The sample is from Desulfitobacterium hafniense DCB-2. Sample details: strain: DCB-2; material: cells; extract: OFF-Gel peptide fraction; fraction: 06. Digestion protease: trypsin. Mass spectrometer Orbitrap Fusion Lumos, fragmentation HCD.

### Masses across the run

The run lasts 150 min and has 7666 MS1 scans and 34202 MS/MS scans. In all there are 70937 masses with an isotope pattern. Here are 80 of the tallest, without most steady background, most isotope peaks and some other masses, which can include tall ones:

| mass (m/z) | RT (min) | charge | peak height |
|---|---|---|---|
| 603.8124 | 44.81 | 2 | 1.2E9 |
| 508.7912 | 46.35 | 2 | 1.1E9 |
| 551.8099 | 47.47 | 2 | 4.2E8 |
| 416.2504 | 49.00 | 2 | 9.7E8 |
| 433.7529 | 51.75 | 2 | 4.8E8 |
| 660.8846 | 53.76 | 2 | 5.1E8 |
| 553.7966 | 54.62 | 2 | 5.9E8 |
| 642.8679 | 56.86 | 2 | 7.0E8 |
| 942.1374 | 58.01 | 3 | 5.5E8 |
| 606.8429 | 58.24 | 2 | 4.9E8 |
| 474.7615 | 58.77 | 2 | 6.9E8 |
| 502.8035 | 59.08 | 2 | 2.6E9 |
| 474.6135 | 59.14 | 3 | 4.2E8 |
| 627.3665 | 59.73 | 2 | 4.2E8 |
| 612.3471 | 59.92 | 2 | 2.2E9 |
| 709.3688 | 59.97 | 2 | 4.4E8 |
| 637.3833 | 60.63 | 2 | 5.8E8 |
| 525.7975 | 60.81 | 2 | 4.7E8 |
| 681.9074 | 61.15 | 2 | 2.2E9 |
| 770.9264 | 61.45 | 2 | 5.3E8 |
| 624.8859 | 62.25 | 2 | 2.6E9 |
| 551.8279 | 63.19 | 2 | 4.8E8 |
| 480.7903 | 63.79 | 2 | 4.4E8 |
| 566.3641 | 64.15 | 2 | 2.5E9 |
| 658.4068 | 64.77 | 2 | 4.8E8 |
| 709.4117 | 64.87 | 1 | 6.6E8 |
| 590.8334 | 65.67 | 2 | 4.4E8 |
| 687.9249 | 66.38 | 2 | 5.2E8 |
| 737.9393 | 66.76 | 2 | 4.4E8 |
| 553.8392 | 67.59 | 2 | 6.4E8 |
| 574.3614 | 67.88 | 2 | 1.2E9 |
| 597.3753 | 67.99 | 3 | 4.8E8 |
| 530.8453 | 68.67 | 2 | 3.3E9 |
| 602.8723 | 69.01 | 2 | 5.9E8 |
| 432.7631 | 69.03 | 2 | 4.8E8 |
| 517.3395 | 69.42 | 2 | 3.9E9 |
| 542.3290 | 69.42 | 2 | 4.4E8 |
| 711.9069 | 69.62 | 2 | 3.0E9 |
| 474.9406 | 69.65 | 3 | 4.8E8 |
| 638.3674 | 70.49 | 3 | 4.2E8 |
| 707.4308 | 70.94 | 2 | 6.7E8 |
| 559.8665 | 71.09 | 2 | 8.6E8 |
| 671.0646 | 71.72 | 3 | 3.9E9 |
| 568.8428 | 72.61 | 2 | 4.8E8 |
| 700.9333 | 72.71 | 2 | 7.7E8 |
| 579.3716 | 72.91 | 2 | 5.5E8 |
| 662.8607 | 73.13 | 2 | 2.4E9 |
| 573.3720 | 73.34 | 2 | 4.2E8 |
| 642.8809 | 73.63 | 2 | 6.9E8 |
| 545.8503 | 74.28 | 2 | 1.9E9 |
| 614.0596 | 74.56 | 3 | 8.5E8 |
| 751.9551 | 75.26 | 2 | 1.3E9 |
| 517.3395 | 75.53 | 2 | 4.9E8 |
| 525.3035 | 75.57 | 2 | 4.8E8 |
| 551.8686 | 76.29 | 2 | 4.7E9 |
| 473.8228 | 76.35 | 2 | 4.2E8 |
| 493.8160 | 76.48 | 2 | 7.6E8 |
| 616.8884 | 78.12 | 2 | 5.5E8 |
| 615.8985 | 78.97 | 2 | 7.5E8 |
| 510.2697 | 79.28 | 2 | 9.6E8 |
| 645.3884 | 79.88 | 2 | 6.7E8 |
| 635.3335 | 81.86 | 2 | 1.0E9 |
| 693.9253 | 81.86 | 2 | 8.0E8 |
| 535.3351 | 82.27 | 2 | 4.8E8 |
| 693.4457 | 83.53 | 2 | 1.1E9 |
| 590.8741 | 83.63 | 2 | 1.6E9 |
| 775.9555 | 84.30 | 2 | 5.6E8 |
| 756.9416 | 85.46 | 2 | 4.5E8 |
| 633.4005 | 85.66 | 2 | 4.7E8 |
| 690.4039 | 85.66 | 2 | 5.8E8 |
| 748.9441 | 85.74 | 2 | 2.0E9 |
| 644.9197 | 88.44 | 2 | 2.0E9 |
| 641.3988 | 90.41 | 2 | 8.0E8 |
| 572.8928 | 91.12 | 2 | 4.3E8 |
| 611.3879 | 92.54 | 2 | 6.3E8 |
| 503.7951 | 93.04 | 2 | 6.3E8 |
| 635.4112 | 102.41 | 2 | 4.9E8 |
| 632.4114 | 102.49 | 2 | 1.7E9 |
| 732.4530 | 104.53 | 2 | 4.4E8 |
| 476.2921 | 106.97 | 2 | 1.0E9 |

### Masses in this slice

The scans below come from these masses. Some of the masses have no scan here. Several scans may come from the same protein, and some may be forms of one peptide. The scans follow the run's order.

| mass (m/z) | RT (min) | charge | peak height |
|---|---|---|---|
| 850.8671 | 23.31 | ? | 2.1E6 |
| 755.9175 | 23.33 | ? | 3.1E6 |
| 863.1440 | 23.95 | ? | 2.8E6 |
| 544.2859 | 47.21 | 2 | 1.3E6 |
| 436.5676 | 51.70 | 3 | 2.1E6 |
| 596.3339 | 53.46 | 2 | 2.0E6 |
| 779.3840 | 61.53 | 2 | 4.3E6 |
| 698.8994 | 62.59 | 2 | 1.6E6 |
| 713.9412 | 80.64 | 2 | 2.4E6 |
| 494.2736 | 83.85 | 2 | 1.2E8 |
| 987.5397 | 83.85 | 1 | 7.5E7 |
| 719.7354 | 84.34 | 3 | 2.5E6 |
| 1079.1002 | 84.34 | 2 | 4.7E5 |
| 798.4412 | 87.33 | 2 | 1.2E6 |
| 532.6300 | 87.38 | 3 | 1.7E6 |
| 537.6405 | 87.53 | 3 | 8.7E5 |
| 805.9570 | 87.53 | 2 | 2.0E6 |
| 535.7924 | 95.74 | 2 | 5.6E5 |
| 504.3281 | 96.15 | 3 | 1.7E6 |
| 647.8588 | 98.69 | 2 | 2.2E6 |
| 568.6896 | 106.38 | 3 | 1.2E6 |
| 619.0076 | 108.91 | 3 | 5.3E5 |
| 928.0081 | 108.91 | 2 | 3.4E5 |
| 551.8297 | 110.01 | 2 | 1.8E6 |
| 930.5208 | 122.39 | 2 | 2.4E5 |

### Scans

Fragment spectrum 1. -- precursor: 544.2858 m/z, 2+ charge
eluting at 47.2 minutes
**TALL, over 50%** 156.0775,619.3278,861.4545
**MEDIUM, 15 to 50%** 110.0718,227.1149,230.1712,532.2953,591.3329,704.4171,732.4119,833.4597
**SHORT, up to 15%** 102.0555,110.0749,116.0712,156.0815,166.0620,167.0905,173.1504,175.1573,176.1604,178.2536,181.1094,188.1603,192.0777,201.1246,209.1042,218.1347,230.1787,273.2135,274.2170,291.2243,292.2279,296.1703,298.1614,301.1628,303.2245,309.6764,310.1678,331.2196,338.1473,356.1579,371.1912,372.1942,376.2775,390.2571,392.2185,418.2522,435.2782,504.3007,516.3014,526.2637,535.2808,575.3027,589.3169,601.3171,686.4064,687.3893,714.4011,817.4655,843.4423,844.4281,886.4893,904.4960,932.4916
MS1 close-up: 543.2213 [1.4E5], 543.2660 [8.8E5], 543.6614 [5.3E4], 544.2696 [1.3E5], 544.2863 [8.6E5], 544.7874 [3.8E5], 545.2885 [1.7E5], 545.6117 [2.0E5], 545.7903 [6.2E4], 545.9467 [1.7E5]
Top candidate: [TMT6plex]-TSNSLEAH (99%)
Marked peaks:
* 156.0775 = y1
* 861.4545 = b6
* 619.3278 = b4
* 110.0718 = immonium H
* 732.4119 = b5
* 227.1149 = y2
* 532.2953 = b3
* 591.3329 = a4
* 833.4597 = a6
* 704.4171 = a5
* 230.1712 = cleaved tag
* 932.4916 = b7
* 209.1042 = y2-H2O
* 601.3171 = b4-H2O
* 331.2196 = b1
* 904.4960 = a7
* 418.2522 = b2
* 356.1579 = y3
* 338.1473 = y3-H2O
* 102.0555 = immonium E
* 504.3007 = a3
* 714.4011 = b5-H2O
* 303.2245 = a1
* 843.4423 = b6-H2O
* 844.4281 = b6-NH3
* 390.2571 = a2
* 535.2808 = precursor-H2O++
* 201.1246 = int SL

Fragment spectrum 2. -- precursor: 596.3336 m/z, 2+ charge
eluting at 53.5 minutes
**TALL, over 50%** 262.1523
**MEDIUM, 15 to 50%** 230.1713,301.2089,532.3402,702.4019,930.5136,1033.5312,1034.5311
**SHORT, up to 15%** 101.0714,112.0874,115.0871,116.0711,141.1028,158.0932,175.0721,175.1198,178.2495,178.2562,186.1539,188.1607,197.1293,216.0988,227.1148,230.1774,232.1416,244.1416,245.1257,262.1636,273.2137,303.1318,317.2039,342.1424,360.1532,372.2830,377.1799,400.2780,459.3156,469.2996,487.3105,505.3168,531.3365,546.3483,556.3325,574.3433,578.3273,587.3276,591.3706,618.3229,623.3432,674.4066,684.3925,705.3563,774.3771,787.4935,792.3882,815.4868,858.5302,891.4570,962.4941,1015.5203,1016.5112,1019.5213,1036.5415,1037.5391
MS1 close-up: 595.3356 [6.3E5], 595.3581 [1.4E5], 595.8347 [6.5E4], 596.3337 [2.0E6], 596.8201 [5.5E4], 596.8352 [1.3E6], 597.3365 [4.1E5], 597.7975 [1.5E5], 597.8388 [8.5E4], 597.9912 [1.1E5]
Top candidate: [TMT6plex]-AVSSQIDSR (99%)
Marked peaks:
* 262.1523 = y2
* 930.5136 = b7
* 702.4019 = b5
* 230.1713 = cleaved tag
* 301.2089 = b1
* 175.1198 = y1
* 400.2780 = b2
* 487.3105 = b3
* 273.2137 = a1
* 891.4570 = y8
* 574.3433 = b4
* 245.1257 = y2-NH3
* 158.0932 = y1-NH3
* 792.3882 = y7
* 674.4066 = a5
* 372.2830 = a2
* 815.4868 = b6
* 556.3325 = b4-H2O
* 587.3276 = precursor-H2O++
* 360.1532 = y3-NH3
* 244.1416 = y2-H2O
* 684.3925 = b5-H2O
* 216.0988 = int SQ
* 377.1799 = y3
* 101.0714 = immonium Q
* 546.3483 = a4
* 112.0874 = immonium R-NH3
* 705.3563 = y6
* 469.2996 = b3-H2O
* 787.4935 = a6
* 175.0721 = int SS
* 459.3156 = a3
* 303.1318 = int SSQ
* 774.3771 = y7-H2O
* 618.3229 = y5

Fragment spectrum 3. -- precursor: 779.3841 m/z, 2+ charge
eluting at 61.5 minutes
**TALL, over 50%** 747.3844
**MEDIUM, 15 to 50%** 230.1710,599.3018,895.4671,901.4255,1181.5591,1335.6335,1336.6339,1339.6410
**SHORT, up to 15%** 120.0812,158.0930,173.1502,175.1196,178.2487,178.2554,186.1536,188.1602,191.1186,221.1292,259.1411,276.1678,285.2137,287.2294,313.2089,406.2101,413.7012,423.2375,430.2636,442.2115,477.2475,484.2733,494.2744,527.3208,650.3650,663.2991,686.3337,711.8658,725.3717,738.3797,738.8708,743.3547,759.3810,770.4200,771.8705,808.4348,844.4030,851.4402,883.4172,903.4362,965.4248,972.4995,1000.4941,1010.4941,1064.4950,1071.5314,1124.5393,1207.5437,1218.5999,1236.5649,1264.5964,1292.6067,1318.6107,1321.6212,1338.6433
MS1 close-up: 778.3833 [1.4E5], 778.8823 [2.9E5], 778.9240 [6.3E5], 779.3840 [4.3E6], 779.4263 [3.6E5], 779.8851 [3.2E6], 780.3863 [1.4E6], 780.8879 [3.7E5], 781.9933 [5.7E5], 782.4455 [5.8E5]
Top candidate: [TMT6plex]-M[Oxidation]GNDSGTGVAFTR (99%)
Marked peaks:
* 747.3844 = precursor-CH4SO++
* 895.4671 = y9
* 1181.5591 = y12
* 230.1710 = cleaved tag
* 599.3018 = b4-CH4SO
* 901.4255 = b8-CH4SO
* 175.1196 = y1
* 1071.5314 = b10-CH4SO
* 1000.4941 = b9-CH4SO
* 1264.5964 = b11-H2O
* 808.4348 = y8
* 259.1411 = y2-NH3
* 650.3650 = y6
* 120.0812 = immonium F
* 406.2101 = y3-NH3
* 965.4248 = b8
* 158.0930 = y1-NH3
* 1010.4941 = y10
* 1124.5393 = y11
* 494.2744 = y4
* 844.4030 = b7-CH4SO
* 276.1678 = y2
* 1218.5999 = b11-CH4SO
* 743.3547 = b6-CH4SO
* 423.2375 = y3
* 1064.4950 = b9
* 484.2733 = b3-CH4SO
* 663.2991 = b4
* 477.2475 = y4-NH3
* 686.3337 = b5-CH4SO

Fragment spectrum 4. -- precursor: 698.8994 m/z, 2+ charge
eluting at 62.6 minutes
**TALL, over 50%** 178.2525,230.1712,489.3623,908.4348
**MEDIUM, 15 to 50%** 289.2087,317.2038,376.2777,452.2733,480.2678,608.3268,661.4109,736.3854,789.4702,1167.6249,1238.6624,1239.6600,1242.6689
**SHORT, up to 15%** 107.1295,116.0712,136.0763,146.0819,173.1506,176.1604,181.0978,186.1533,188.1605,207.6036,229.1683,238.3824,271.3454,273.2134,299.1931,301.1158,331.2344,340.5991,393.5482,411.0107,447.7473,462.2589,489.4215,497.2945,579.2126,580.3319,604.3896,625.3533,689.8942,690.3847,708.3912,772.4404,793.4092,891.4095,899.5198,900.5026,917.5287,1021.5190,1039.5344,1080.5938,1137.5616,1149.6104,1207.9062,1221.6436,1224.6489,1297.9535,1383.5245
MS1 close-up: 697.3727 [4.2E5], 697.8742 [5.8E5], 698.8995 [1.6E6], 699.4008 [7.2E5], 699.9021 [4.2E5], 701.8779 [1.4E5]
Top candidate: [TMT6plex]-SYQQGDLK[TMT6plex] (99%)
Marked peaks:
* 230.1712 = cleaved tag
* 489.3623 = y2
* 908.4348 = b6
* 317.2038 = b1
* 608.3268 = b3
* 376.2777 = y1
* 661.4109 = y4
* 480.2678 = b2
* 452.2733 = a2
* 289.2087 = a1
* 789.4702 = y5
* 736.3854 = b4
* 580.3319 = a3
* 917.5287 = y6
* 1080.5938 = y7
* 1021.5190 = b7
* 900.5026 = y6-NH3
* 136.0763 = immonium Y
* 604.3896 = y3
* 772.4404 = y5-NH3
* 708.3912 = a4
* 891.4095 = b6-NH3
* 690.3847 = precursor-NH3++
* 793.4092 = b5
* 689.8942 = precursor-H2O++
* 462.2589 = b2-H2O
* 301.1158 = int QGD
* 899.5198 = y6-H2O

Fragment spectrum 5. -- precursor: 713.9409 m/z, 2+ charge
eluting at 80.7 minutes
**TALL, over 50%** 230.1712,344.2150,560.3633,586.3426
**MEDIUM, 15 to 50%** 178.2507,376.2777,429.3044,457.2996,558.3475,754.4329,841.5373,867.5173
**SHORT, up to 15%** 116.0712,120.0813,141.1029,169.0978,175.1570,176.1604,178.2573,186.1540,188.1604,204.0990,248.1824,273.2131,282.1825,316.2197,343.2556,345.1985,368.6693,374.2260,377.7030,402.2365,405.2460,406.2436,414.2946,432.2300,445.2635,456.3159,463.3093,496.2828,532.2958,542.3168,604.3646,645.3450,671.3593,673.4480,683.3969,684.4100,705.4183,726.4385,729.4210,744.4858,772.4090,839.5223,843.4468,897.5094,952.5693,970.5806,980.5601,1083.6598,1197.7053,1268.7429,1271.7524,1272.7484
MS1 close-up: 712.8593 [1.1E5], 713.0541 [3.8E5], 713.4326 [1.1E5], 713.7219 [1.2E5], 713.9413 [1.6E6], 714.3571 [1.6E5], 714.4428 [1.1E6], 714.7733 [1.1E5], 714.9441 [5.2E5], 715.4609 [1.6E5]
Top candidate: [TMT6plex]-NIEPALPSK[TMT6plex] (99%)
Marked peaks:
* 560.3633 = y3
* 230.1712 = cleaved tag
* 586.3426 = b3
* 344.2150 = b1
* 841.5373 = y6
* 376.2777 = y1
* 457.2996 = b2
* 754.4329 = b5
* 429.3044 = a2
* 867.5173 = b6
* 558.3475 = a3
* 673.4480 = y4
* 726.4385 = a5
* 683.3969 = b4
* 316.2197 = a1
* 970.5806 = y7
* 839.5223 = a6
* 169.0978 = int PA
* 952.5693 = y7-H2O
* 463.3093 = y2
* 282.1825 = int PAL
* 141.1029 = int PA-CO
* 744.4858 = y5
* 1083.6598 = y8

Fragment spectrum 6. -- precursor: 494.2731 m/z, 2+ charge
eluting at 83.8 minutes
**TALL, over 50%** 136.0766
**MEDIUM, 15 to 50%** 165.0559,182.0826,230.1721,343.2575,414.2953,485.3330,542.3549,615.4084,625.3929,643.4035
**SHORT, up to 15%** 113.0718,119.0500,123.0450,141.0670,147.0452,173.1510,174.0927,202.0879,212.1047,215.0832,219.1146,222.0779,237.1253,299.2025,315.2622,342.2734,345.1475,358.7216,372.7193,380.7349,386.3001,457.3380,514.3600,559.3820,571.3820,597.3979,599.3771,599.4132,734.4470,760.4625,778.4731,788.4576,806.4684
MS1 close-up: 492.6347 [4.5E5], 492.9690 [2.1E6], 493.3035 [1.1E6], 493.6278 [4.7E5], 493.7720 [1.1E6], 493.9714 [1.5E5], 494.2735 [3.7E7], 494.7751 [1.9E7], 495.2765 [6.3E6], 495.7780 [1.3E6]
Top candidate: [TMT6plex]-IAAGTYY (99%)
Marked peaks:
* 136.0766 = immonium Y
* 542.3549 = b4
* 414.2953 = b2
* 643.4035 = b5
* 343.2575 = b1
* 485.3330 = b3
* 615.4084 = a5
* 182.0826 = y1
* 625.3929 = b5-H2O
* 230.1721 = cleaved tag
* 315.2622 = a1
* 778.4731 = a6
* 457.3380 = a3
* 386.3001 = a2
* 345.1475 = y2
* 514.3600 = a4
* 806.4684 = b6
* 788.4576 = b6-H2O

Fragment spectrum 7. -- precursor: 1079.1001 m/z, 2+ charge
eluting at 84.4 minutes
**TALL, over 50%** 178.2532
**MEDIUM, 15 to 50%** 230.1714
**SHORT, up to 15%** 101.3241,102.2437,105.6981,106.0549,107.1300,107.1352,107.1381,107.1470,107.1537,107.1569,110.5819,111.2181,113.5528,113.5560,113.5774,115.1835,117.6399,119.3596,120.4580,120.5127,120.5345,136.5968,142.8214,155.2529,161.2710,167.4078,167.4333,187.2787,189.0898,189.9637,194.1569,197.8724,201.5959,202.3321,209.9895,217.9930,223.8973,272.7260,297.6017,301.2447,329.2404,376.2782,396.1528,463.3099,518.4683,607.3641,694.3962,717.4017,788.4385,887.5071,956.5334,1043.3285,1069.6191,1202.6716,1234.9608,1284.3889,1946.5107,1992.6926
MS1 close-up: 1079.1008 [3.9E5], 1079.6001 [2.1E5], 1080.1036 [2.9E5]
Top candidate: [TMT6plex]-VTEGTAVSINYVSGSSK[TMT6plex] (99%)
Marked peaks:
* 230.1714 = cleaved tag
* 788.4385 = b6
* 694.3962 = y5
* 301.2447 = a1
* 329.2404 = b1
* 887.5071 = b7
* 607.3641 = y4
* 956.5334 = y7
* 463.3099 = y2
* 717.4017 = b5
* 1069.6191 = b9-H2O
* 376.2782 = y1

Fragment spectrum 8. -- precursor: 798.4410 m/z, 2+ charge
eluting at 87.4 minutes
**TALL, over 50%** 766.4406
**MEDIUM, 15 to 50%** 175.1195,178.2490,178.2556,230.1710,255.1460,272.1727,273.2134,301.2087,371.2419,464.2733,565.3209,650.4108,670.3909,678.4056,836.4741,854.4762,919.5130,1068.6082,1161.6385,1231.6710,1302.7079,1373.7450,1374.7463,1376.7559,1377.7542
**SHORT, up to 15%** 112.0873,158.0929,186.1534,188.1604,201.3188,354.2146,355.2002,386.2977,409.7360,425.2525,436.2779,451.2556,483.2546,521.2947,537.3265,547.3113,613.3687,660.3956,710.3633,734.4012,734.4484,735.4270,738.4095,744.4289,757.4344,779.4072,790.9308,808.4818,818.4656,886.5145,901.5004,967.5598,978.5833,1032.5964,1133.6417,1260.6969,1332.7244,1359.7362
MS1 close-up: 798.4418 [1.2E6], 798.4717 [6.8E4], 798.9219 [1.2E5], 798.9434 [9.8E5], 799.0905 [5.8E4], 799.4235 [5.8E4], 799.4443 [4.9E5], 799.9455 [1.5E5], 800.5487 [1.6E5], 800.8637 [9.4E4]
Top candidate: [TMT6plex]-AYTIGTM[Oxidation]IEVPR (99%)
Marked peaks:
* 766.4406 = precursor-CH4SO++
* 230.1710 = cleaved tag
* 301.2087 = b1
* 565.3209 = b3
* 1231.6710 = y11-CH4SO
* 255.1460 = y2-NH3
* 464.2733 = b2
* 272.1727 = y2
* 273.2134 = a1
* 371.2419 = y3
* 1161.6385 = b9-CH4SO
* 650.4108 = a4
* 836.4741 = b6
* 854.4762 = y8-CH4SO
* 919.5130 = b7-CH4SO
* 1068.6082 = y10-CH4SO
* 175.1195 = y1
* 678.4056 = b4
* 967.5598 = y9-CH4SO
* 735.4270 = b5
* 436.2779 = a2
* 537.3265 = a3
* 1032.5964 = b8-CH4SO
* 613.3687 = y5
* 808.4818 = a6
* 818.4656 = b6-H2O
* 483.2546 = y4-NH3
* 547.3113 = b3-H2O
* 158.0929 = y1-NH3
* 112.0873 = immonium R-NH3
* 660.3956 = b4-H2O
* 354.2146 = y3-NH3

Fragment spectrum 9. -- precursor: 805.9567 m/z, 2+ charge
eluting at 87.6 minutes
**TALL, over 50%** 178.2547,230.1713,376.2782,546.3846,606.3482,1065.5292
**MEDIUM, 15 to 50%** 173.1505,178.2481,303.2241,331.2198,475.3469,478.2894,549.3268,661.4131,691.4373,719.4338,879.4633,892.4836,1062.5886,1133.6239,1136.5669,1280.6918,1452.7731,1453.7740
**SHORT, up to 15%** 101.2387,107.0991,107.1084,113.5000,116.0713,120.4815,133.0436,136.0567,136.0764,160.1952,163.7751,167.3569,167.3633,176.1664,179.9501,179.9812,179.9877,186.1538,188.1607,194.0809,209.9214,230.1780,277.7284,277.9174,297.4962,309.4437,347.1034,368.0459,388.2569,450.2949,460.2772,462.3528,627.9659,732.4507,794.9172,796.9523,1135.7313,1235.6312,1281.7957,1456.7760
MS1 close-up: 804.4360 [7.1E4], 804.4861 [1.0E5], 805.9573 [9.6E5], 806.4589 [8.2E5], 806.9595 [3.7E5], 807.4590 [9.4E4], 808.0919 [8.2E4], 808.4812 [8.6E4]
Top candidate: [TMT6plex]-TFAGIC[Carbamidomethyl]ADAVK[TMT6plex] (99%)
Marked peaks:
* 230.1713 = cleaved tag
* 1065.5292 = b8
* 376.2782 = y1
* 546.3846 = y3
* 606.3482 = b4
* 331.2198 = b1
* 478.2894 = b2
* 549.3268 = b3
* 1136.5669 = b9
* 892.4836 = y6
* 1062.5886 = y8
* 1133.6239 = y9
* 719.4338 = b5
* 1280.6918 = y10
* 691.4373 = a5
* 661.4131 = y4
* 475.3469 = y2
* 303.2241 = a1
* 879.4633 = b6
* 732.4507 = y5
* 450.2949 = a2
* 796.9523 = precursor-H2O++
* 1235.6312 = b10
* 347.1034 = int C[Carbamidomethyl]AD
* 460.2772 = b2-H2O
* 133.0436 = immonium C(cam)

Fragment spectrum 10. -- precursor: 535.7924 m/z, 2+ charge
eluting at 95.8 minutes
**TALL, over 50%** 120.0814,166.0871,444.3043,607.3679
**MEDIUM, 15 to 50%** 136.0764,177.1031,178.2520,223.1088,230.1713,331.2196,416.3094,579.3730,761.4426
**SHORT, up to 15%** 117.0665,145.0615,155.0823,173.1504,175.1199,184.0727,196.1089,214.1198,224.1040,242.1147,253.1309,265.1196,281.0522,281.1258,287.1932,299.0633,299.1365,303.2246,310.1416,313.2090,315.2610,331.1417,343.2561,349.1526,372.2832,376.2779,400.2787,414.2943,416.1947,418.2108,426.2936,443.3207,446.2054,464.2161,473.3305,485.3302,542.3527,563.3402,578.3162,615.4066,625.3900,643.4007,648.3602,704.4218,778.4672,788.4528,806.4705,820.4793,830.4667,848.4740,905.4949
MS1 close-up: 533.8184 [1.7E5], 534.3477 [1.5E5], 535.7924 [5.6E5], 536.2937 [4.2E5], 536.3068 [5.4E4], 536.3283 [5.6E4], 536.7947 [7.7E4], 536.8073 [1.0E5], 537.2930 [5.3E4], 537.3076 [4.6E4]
Top candidate: [TMT6plex]-TLYPGSGF (99%)
Marked peaks:
* 607.3679 = b3
* 444.3043 = b2
* 166.0871 = y1
* 120.0814 = immonium F
* 331.2196 = b1
* 136.0764 = immonium Y
* 579.3730 = a3
* 230.1713 = cleaved tag
* 223.1088 = y2
* 416.3094 = a2
* 761.4426 = b5
* 155.0823 = int PG
* 224.1040 = int PGS-H2O
* 242.1147 = int PGS
* 303.2246 = a1
* 426.2936 = b2-H2O
* 464.2161 = y5
* 848.4740 = b6
* 820.4793 = a6
* 145.0615 = int GS
* 349.1526 = y4-H2O
* 446.2054 = y5-H2O
* 299.1365 = int PGSG
* 310.1416 = y3
* 905.4949 = b7
* 117.0665 = int GS-CO
* 704.4218 = b4
* 830.4667 = b6-H2O

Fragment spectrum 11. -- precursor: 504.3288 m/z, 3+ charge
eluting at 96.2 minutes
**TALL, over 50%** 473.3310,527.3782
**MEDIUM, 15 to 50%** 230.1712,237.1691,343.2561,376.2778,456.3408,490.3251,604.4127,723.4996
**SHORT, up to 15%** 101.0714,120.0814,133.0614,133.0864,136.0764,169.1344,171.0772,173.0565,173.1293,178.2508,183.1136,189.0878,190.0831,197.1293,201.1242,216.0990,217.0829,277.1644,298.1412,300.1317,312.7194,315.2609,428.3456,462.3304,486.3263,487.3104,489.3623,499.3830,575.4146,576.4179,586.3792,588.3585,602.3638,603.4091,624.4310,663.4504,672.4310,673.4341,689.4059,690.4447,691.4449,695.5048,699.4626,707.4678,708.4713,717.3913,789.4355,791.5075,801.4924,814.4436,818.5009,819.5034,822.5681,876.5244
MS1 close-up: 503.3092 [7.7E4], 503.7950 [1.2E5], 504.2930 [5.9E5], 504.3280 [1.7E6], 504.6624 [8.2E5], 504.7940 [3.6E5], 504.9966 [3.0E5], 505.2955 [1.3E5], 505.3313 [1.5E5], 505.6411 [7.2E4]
Top candidate: [TMT6plex]-LLAPVVTDPK[TMT6plex] (75%); or [TMT6plex]-LIAPVVTDPK[TMT6plex] (20%)
Marked peaks for the leading candidate:
* 473.3310 = y2
* 527.3782 = b3
* 723.4996 = b5
* 376.2778 = y1
* 343.2561 = b1
* 230.1712 = cleaved tag
* 456.3408 = b2
* 237.1691 = y2++
* 695.5048 = a5
* 624.4310 = b4
* 315.2609 = a1
* 689.4059 = y4
* 588.3585 = y3
* 169.1344 = int PV-CO
* 183.1136 = int VT-H2O
* 428.3456 = a2
* 822.5681 = b6
* 499.3830 = a3
* 217.0829 = int TD
* 189.0878 = int TD-CO
* 197.1293 = int PV
* 201.1242 = int VT
* 173.1293 = int VT-CO

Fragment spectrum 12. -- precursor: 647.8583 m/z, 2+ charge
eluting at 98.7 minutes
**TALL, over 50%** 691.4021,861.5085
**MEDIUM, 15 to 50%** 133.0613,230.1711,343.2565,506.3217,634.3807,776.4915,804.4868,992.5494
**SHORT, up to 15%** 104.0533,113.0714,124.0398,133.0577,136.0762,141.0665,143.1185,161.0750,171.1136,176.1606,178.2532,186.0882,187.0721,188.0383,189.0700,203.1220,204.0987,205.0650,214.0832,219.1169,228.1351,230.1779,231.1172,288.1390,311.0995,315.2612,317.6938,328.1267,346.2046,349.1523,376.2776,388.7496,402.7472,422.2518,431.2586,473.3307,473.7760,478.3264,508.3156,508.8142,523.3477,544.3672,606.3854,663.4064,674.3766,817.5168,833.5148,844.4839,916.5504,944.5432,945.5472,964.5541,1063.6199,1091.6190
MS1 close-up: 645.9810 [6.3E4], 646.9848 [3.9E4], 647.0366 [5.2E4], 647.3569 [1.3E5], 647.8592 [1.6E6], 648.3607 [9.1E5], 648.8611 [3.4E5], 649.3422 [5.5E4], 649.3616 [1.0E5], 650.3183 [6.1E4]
Top candidate: [TMT6plex]-LYQGIGMVAN (99%)
Marked peaks:
* 861.5085 = b6
* 691.4021 = b4
* 992.5494 = b7
* 634.3807 = b3
* 133.0613 = y1
* 804.4868 = b5
* 776.4915 = a5
* 230.1711 = cleaved tag
* 506.3217 = b2
* 343.2565 = b1
* 964.5541 = a7
* 187.0721 = y2-NH3
* 204.0987 = y2
* 104.0533 = immonium M
* 315.2612 = a1
* 143.1185 = int GI-CO
* 171.1136 = int GI
* 606.3854 = a3
* 161.0750 = int GM-CO
* 186.0882 = y2-H2O
* 203.1220 = int MV-CO
* 189.0700 = int GM
* 663.4064 = a4
* 136.0762 = immonium Y
* 1091.6190 = b8
* 228.1351 = int GIG
* 478.3264 = a2
* 833.5148 = a6
* 844.4839 = b6-NH3
* 674.3766 = b4-NH3
* 1063.6199 = a8
* 231.1172 = int MV
* 288.1390 = int GMV
* 349.1523 = int YQG

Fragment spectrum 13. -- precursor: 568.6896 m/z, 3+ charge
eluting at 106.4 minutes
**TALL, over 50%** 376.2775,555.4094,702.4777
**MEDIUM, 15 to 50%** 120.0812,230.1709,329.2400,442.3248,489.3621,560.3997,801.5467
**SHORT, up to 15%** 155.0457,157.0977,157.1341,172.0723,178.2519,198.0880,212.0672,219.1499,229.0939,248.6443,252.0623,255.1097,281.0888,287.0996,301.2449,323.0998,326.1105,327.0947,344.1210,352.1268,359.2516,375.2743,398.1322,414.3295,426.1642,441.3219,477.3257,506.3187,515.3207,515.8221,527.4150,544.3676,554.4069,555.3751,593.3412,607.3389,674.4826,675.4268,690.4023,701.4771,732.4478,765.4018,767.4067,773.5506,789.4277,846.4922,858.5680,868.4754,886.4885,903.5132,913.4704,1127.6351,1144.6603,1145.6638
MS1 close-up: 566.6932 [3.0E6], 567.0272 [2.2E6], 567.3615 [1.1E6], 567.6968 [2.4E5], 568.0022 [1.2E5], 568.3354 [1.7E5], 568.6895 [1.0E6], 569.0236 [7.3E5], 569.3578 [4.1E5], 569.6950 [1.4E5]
Top candidate: [TMT6plex]-VIIFVGNGDAIK[TMT6plex] (99%)
Marked peaks:
* 376.2775 = y1
* 555.4094 = b3
* 702.4777 = b4
* 442.3248 = b2
* 489.3621 = y2
* 560.3997 = y3
* 120.0812 = immonium F
* 329.2400 = b1
* 230.1709 = cleaved tag
* 801.5467 = b5
* 675.4268 = y4
* 172.0723 = int GN
* 858.5680 = b6
* 674.4826 = a4
* 732.4478 = y5
* 301.2449 = a1
* 903.5132 = y7
* 886.4885 = y7-NH3
* 414.3295 = a2
* 527.4150 = a3
* 1127.6351 = b9-NH3
* 229.0939 = int GNG
* 773.5506 = a5
* 287.0996 = int NGD
* 846.4922 = y6
* 1145.6638 = b9 isotope
* 1144.6603 = b9
* 344.1210 = int GNGD
* 157.0977 = int VG
* 359.2516 = y1-NH3

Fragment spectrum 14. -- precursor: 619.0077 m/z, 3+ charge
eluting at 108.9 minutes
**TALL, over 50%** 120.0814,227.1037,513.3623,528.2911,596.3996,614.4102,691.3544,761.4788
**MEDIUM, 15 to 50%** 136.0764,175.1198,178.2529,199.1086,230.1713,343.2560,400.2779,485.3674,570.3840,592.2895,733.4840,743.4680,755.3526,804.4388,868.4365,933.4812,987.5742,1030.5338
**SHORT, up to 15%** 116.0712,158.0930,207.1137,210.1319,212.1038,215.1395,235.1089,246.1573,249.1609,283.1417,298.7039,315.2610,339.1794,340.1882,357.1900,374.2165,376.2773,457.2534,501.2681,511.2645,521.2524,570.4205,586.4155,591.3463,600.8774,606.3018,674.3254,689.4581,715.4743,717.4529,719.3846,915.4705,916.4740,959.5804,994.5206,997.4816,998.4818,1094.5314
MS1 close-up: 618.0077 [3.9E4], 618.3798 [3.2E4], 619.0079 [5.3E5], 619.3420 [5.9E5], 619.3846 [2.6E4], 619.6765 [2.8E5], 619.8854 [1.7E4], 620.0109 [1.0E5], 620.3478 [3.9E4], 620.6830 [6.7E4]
Top candidate: [TMT6plex]-LGITFPEIYAM[Oxidation]QAR (99%)
Marked peaks:
* 614.4102 = b4
* 691.3544 = y6-CH4SO
* 120.0814 = immonium F
* 227.1037 = int PE
* 761.4788 = b5
* 596.3996 = b4-H2O
* 513.3623 = b3
* 528.2911 = y5-CH4SO
* 804.4388 = y7-CH4SO
* 987.5742 = b7
* 400.2779 = b2
* 199.1086 = int PE-CO
* 755.3526 = y6
* 1030.5338 = y9-CH4SO
* 933.4812 = y8-CH4SO
* 136.0764 = immonium Y
* 230.1713 = cleaved tag
* 733.4840 = a5
* 485.3674 = a3
* 592.2895 = y5
* 175.1198 = y1
* 343.2560 = b1
* 743.4680 = b5-H2O
* 868.4365 = y7
* 586.4155 = a4
* 521.2524 = y4
* 457.2534 = y4-CH4SO
* 959.5804 = a7
* 374.2165 = y3
* 340.1882 = int PEI
* 998.4818 = y8 isotope
* 315.2610 = a1
* 997.4816 = y8
* 1094.5314 = y9
* 158.0930 = y1-NH3
* 246.1573 = y2
* 235.1089 = int YA
* 357.1900 = y3-NH3
* 215.1395 = int IT
* 207.1137 = int YA-CO

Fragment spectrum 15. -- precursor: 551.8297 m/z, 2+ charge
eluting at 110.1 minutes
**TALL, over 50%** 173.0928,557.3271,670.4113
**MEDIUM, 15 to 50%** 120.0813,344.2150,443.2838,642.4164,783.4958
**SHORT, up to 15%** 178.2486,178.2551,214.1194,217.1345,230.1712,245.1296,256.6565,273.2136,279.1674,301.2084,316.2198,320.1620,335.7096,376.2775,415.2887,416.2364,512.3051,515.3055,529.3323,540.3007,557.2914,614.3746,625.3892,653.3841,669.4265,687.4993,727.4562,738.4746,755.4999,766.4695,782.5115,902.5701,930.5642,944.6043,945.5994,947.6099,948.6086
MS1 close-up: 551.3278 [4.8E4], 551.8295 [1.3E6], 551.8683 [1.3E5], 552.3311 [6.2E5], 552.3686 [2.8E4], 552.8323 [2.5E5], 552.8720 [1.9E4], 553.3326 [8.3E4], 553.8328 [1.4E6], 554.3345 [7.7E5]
Top candidate: [TMT6plex]-NVNLIFPG (99%)
Marked peaks:
* 173.0928 = y2
* 557.3271 = b3
* 670.4113 = b4
* 642.4164 = a4
* 783.4958 = b5
* 120.0813 = immonium F
* 443.2838 = b2
* 344.2150 = b1
* 230.1712 = cleaved tag
* 320.1620 = y3
* 755.4999 = a5
* 415.2887 = a2
* 529.3323 = a3
* 930.5642 = b6
* 245.1296 = int FP
* 217.1345 = int FP-CO
* 902.5701 = a6
* 316.2198 = a1
* 766.4695 = b5-NH3
* 653.3841 = b4-NH3
* 540.3007 = b3-NH3
* 214.1194 = int VN

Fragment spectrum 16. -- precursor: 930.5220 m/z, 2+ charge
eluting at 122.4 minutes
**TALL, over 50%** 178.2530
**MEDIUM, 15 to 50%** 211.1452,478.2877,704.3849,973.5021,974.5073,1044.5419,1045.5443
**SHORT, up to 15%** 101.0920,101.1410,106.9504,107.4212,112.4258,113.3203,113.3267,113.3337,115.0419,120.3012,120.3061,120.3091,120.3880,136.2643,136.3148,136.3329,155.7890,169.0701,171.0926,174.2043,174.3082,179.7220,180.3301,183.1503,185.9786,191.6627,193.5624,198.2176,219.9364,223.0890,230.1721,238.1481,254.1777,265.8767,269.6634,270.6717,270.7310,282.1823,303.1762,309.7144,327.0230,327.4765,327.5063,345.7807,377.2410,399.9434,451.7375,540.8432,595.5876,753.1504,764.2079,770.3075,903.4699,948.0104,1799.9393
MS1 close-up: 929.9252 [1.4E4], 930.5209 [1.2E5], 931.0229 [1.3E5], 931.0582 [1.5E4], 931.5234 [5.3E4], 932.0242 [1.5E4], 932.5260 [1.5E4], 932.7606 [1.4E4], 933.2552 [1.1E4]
Top candidate: no peptide assigned

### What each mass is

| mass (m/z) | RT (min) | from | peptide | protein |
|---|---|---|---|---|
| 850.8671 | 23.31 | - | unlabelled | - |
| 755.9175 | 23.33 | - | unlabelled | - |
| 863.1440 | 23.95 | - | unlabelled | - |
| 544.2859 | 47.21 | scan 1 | [TMT6plex]-TSNSLEAH | Pyruvate, phosphate dikinase (B8FUI7) |
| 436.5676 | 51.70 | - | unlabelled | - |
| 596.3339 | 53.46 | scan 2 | [TMT6plex]-AVSSQIDSR | Cell divisionFtsK/SpoIIIE (B8FYQ4) |
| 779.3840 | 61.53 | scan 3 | [TMT6plex]-M[Oxidation]GNDSGTGVAFTR | Pyruvate, phosphate dikinase (B8FUI7) |
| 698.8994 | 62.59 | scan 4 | [TMT6plex]-SYQQGDLK[TMT6plex] | Radical SAM domain protein (B8G0H7) |
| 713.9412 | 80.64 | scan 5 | [TMT6plex]-NIEPALPSK[TMT6plex] | Cell divisionFtsK/SpoIIIE (B8FYQ4) |
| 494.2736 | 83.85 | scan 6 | [TMT6plex]-IAAGTYY | Peptidoglycan-binding LysM (B8FSR2) |
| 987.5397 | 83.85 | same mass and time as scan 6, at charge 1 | [TMT6plex]-IAAGTYY | Peptidoglycan-binding LysM (B8FSR2) |
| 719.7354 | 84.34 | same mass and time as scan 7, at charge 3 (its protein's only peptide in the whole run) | [TMT6plex]-VTEGTAVSINYVSGSSK[TMT6plex] | Purine operon repressor, PurR (B8FY53) (rests on one peptide) |
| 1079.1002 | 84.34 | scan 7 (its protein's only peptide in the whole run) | [TMT6plex]-VTEGTAVSINYVSGSSK[TMT6plex] | Purine operon repressor, PurR (B8FY53) (rests on one peptide) |
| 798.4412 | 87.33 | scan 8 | [TMT6plex]-AYTIGTM[Oxidation]IEVPR | Pyruvate, phosphate dikinase (B8FUI7) |
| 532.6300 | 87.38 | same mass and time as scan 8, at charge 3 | [TMT6plex]-AYTIGTM[Oxidation]IEVPR | Pyruvate, phosphate dikinase (B8FUI7) |
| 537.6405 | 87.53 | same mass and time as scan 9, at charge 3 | [TMT6plex]-TFAGIC[Carbamidomethyl]ADAVK[TMT6plex] | Putative ATP-dependent helicase (B8FT03) |
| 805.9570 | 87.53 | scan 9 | [TMT6plex]-TFAGIC[Carbamidomethyl]ADAVK[TMT6plex] | Putative ATP-dependent helicase (B8FT03) |
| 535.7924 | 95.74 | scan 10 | [TMT6plex]-TLYPGSGF | Histone deacetylase superfamily (B8FWE7) |
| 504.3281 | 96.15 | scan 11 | [TMT6plex]-LLAPVVTDPK[TMT6plex] (I or L uncertain) | Cell divisionFtsK/SpoIIIE (B8FYQ4) |
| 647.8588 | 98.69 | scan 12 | [TMT6plex]-LYQGIGMVAN | Peptidoglycan-binding LysM (B8FSR2) |
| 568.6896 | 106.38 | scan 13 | [TMT6plex]-VIIFVGNGDAIK[TMT6plex] | Lipolytic protein G-D-S-L family (B8FVL4) |
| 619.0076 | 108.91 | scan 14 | [TMT6plex]-LGITFPEIYAM[Oxidation]QAR | Pyruvate, phosphate dikinase (B8FUI7) |
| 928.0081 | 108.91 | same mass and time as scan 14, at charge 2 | [TMT6plex]-LGITFPEIYAM[Oxidation]QAR | Pyruvate, phosphate dikinase (B8FUI7) |
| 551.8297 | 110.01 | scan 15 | [TMT6plex]-NVNLIFPG | Peptidoglycan-binding LysM (B8FSR2) |
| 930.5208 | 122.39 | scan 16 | unlabelled | - |

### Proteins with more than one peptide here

- Scans 1, 3, 8 and 14: 4 peptides of Pyruvate, phosphate dikinase (Dhaf_4251, B8FUI7). These scans cover residues 247-259, 308-315, 675-688 and 742-753 of its 882 residues.
- Scans 2, 5 and 11: 3 peptides of Cell divisionFtsK/SpoIIIE (Dhaf_2954, B8FYQ4). These scans cover residues 195-203, 592-601 and 721-729 of its 874 residues.
- Scans 6, 12 and 15: 3 peptides of Peptidoglycan-binding LysM (Dhaf_2242, B8FSR2). These scans cover residues 64-70, 101-108 and 141-150 of its 334 residues.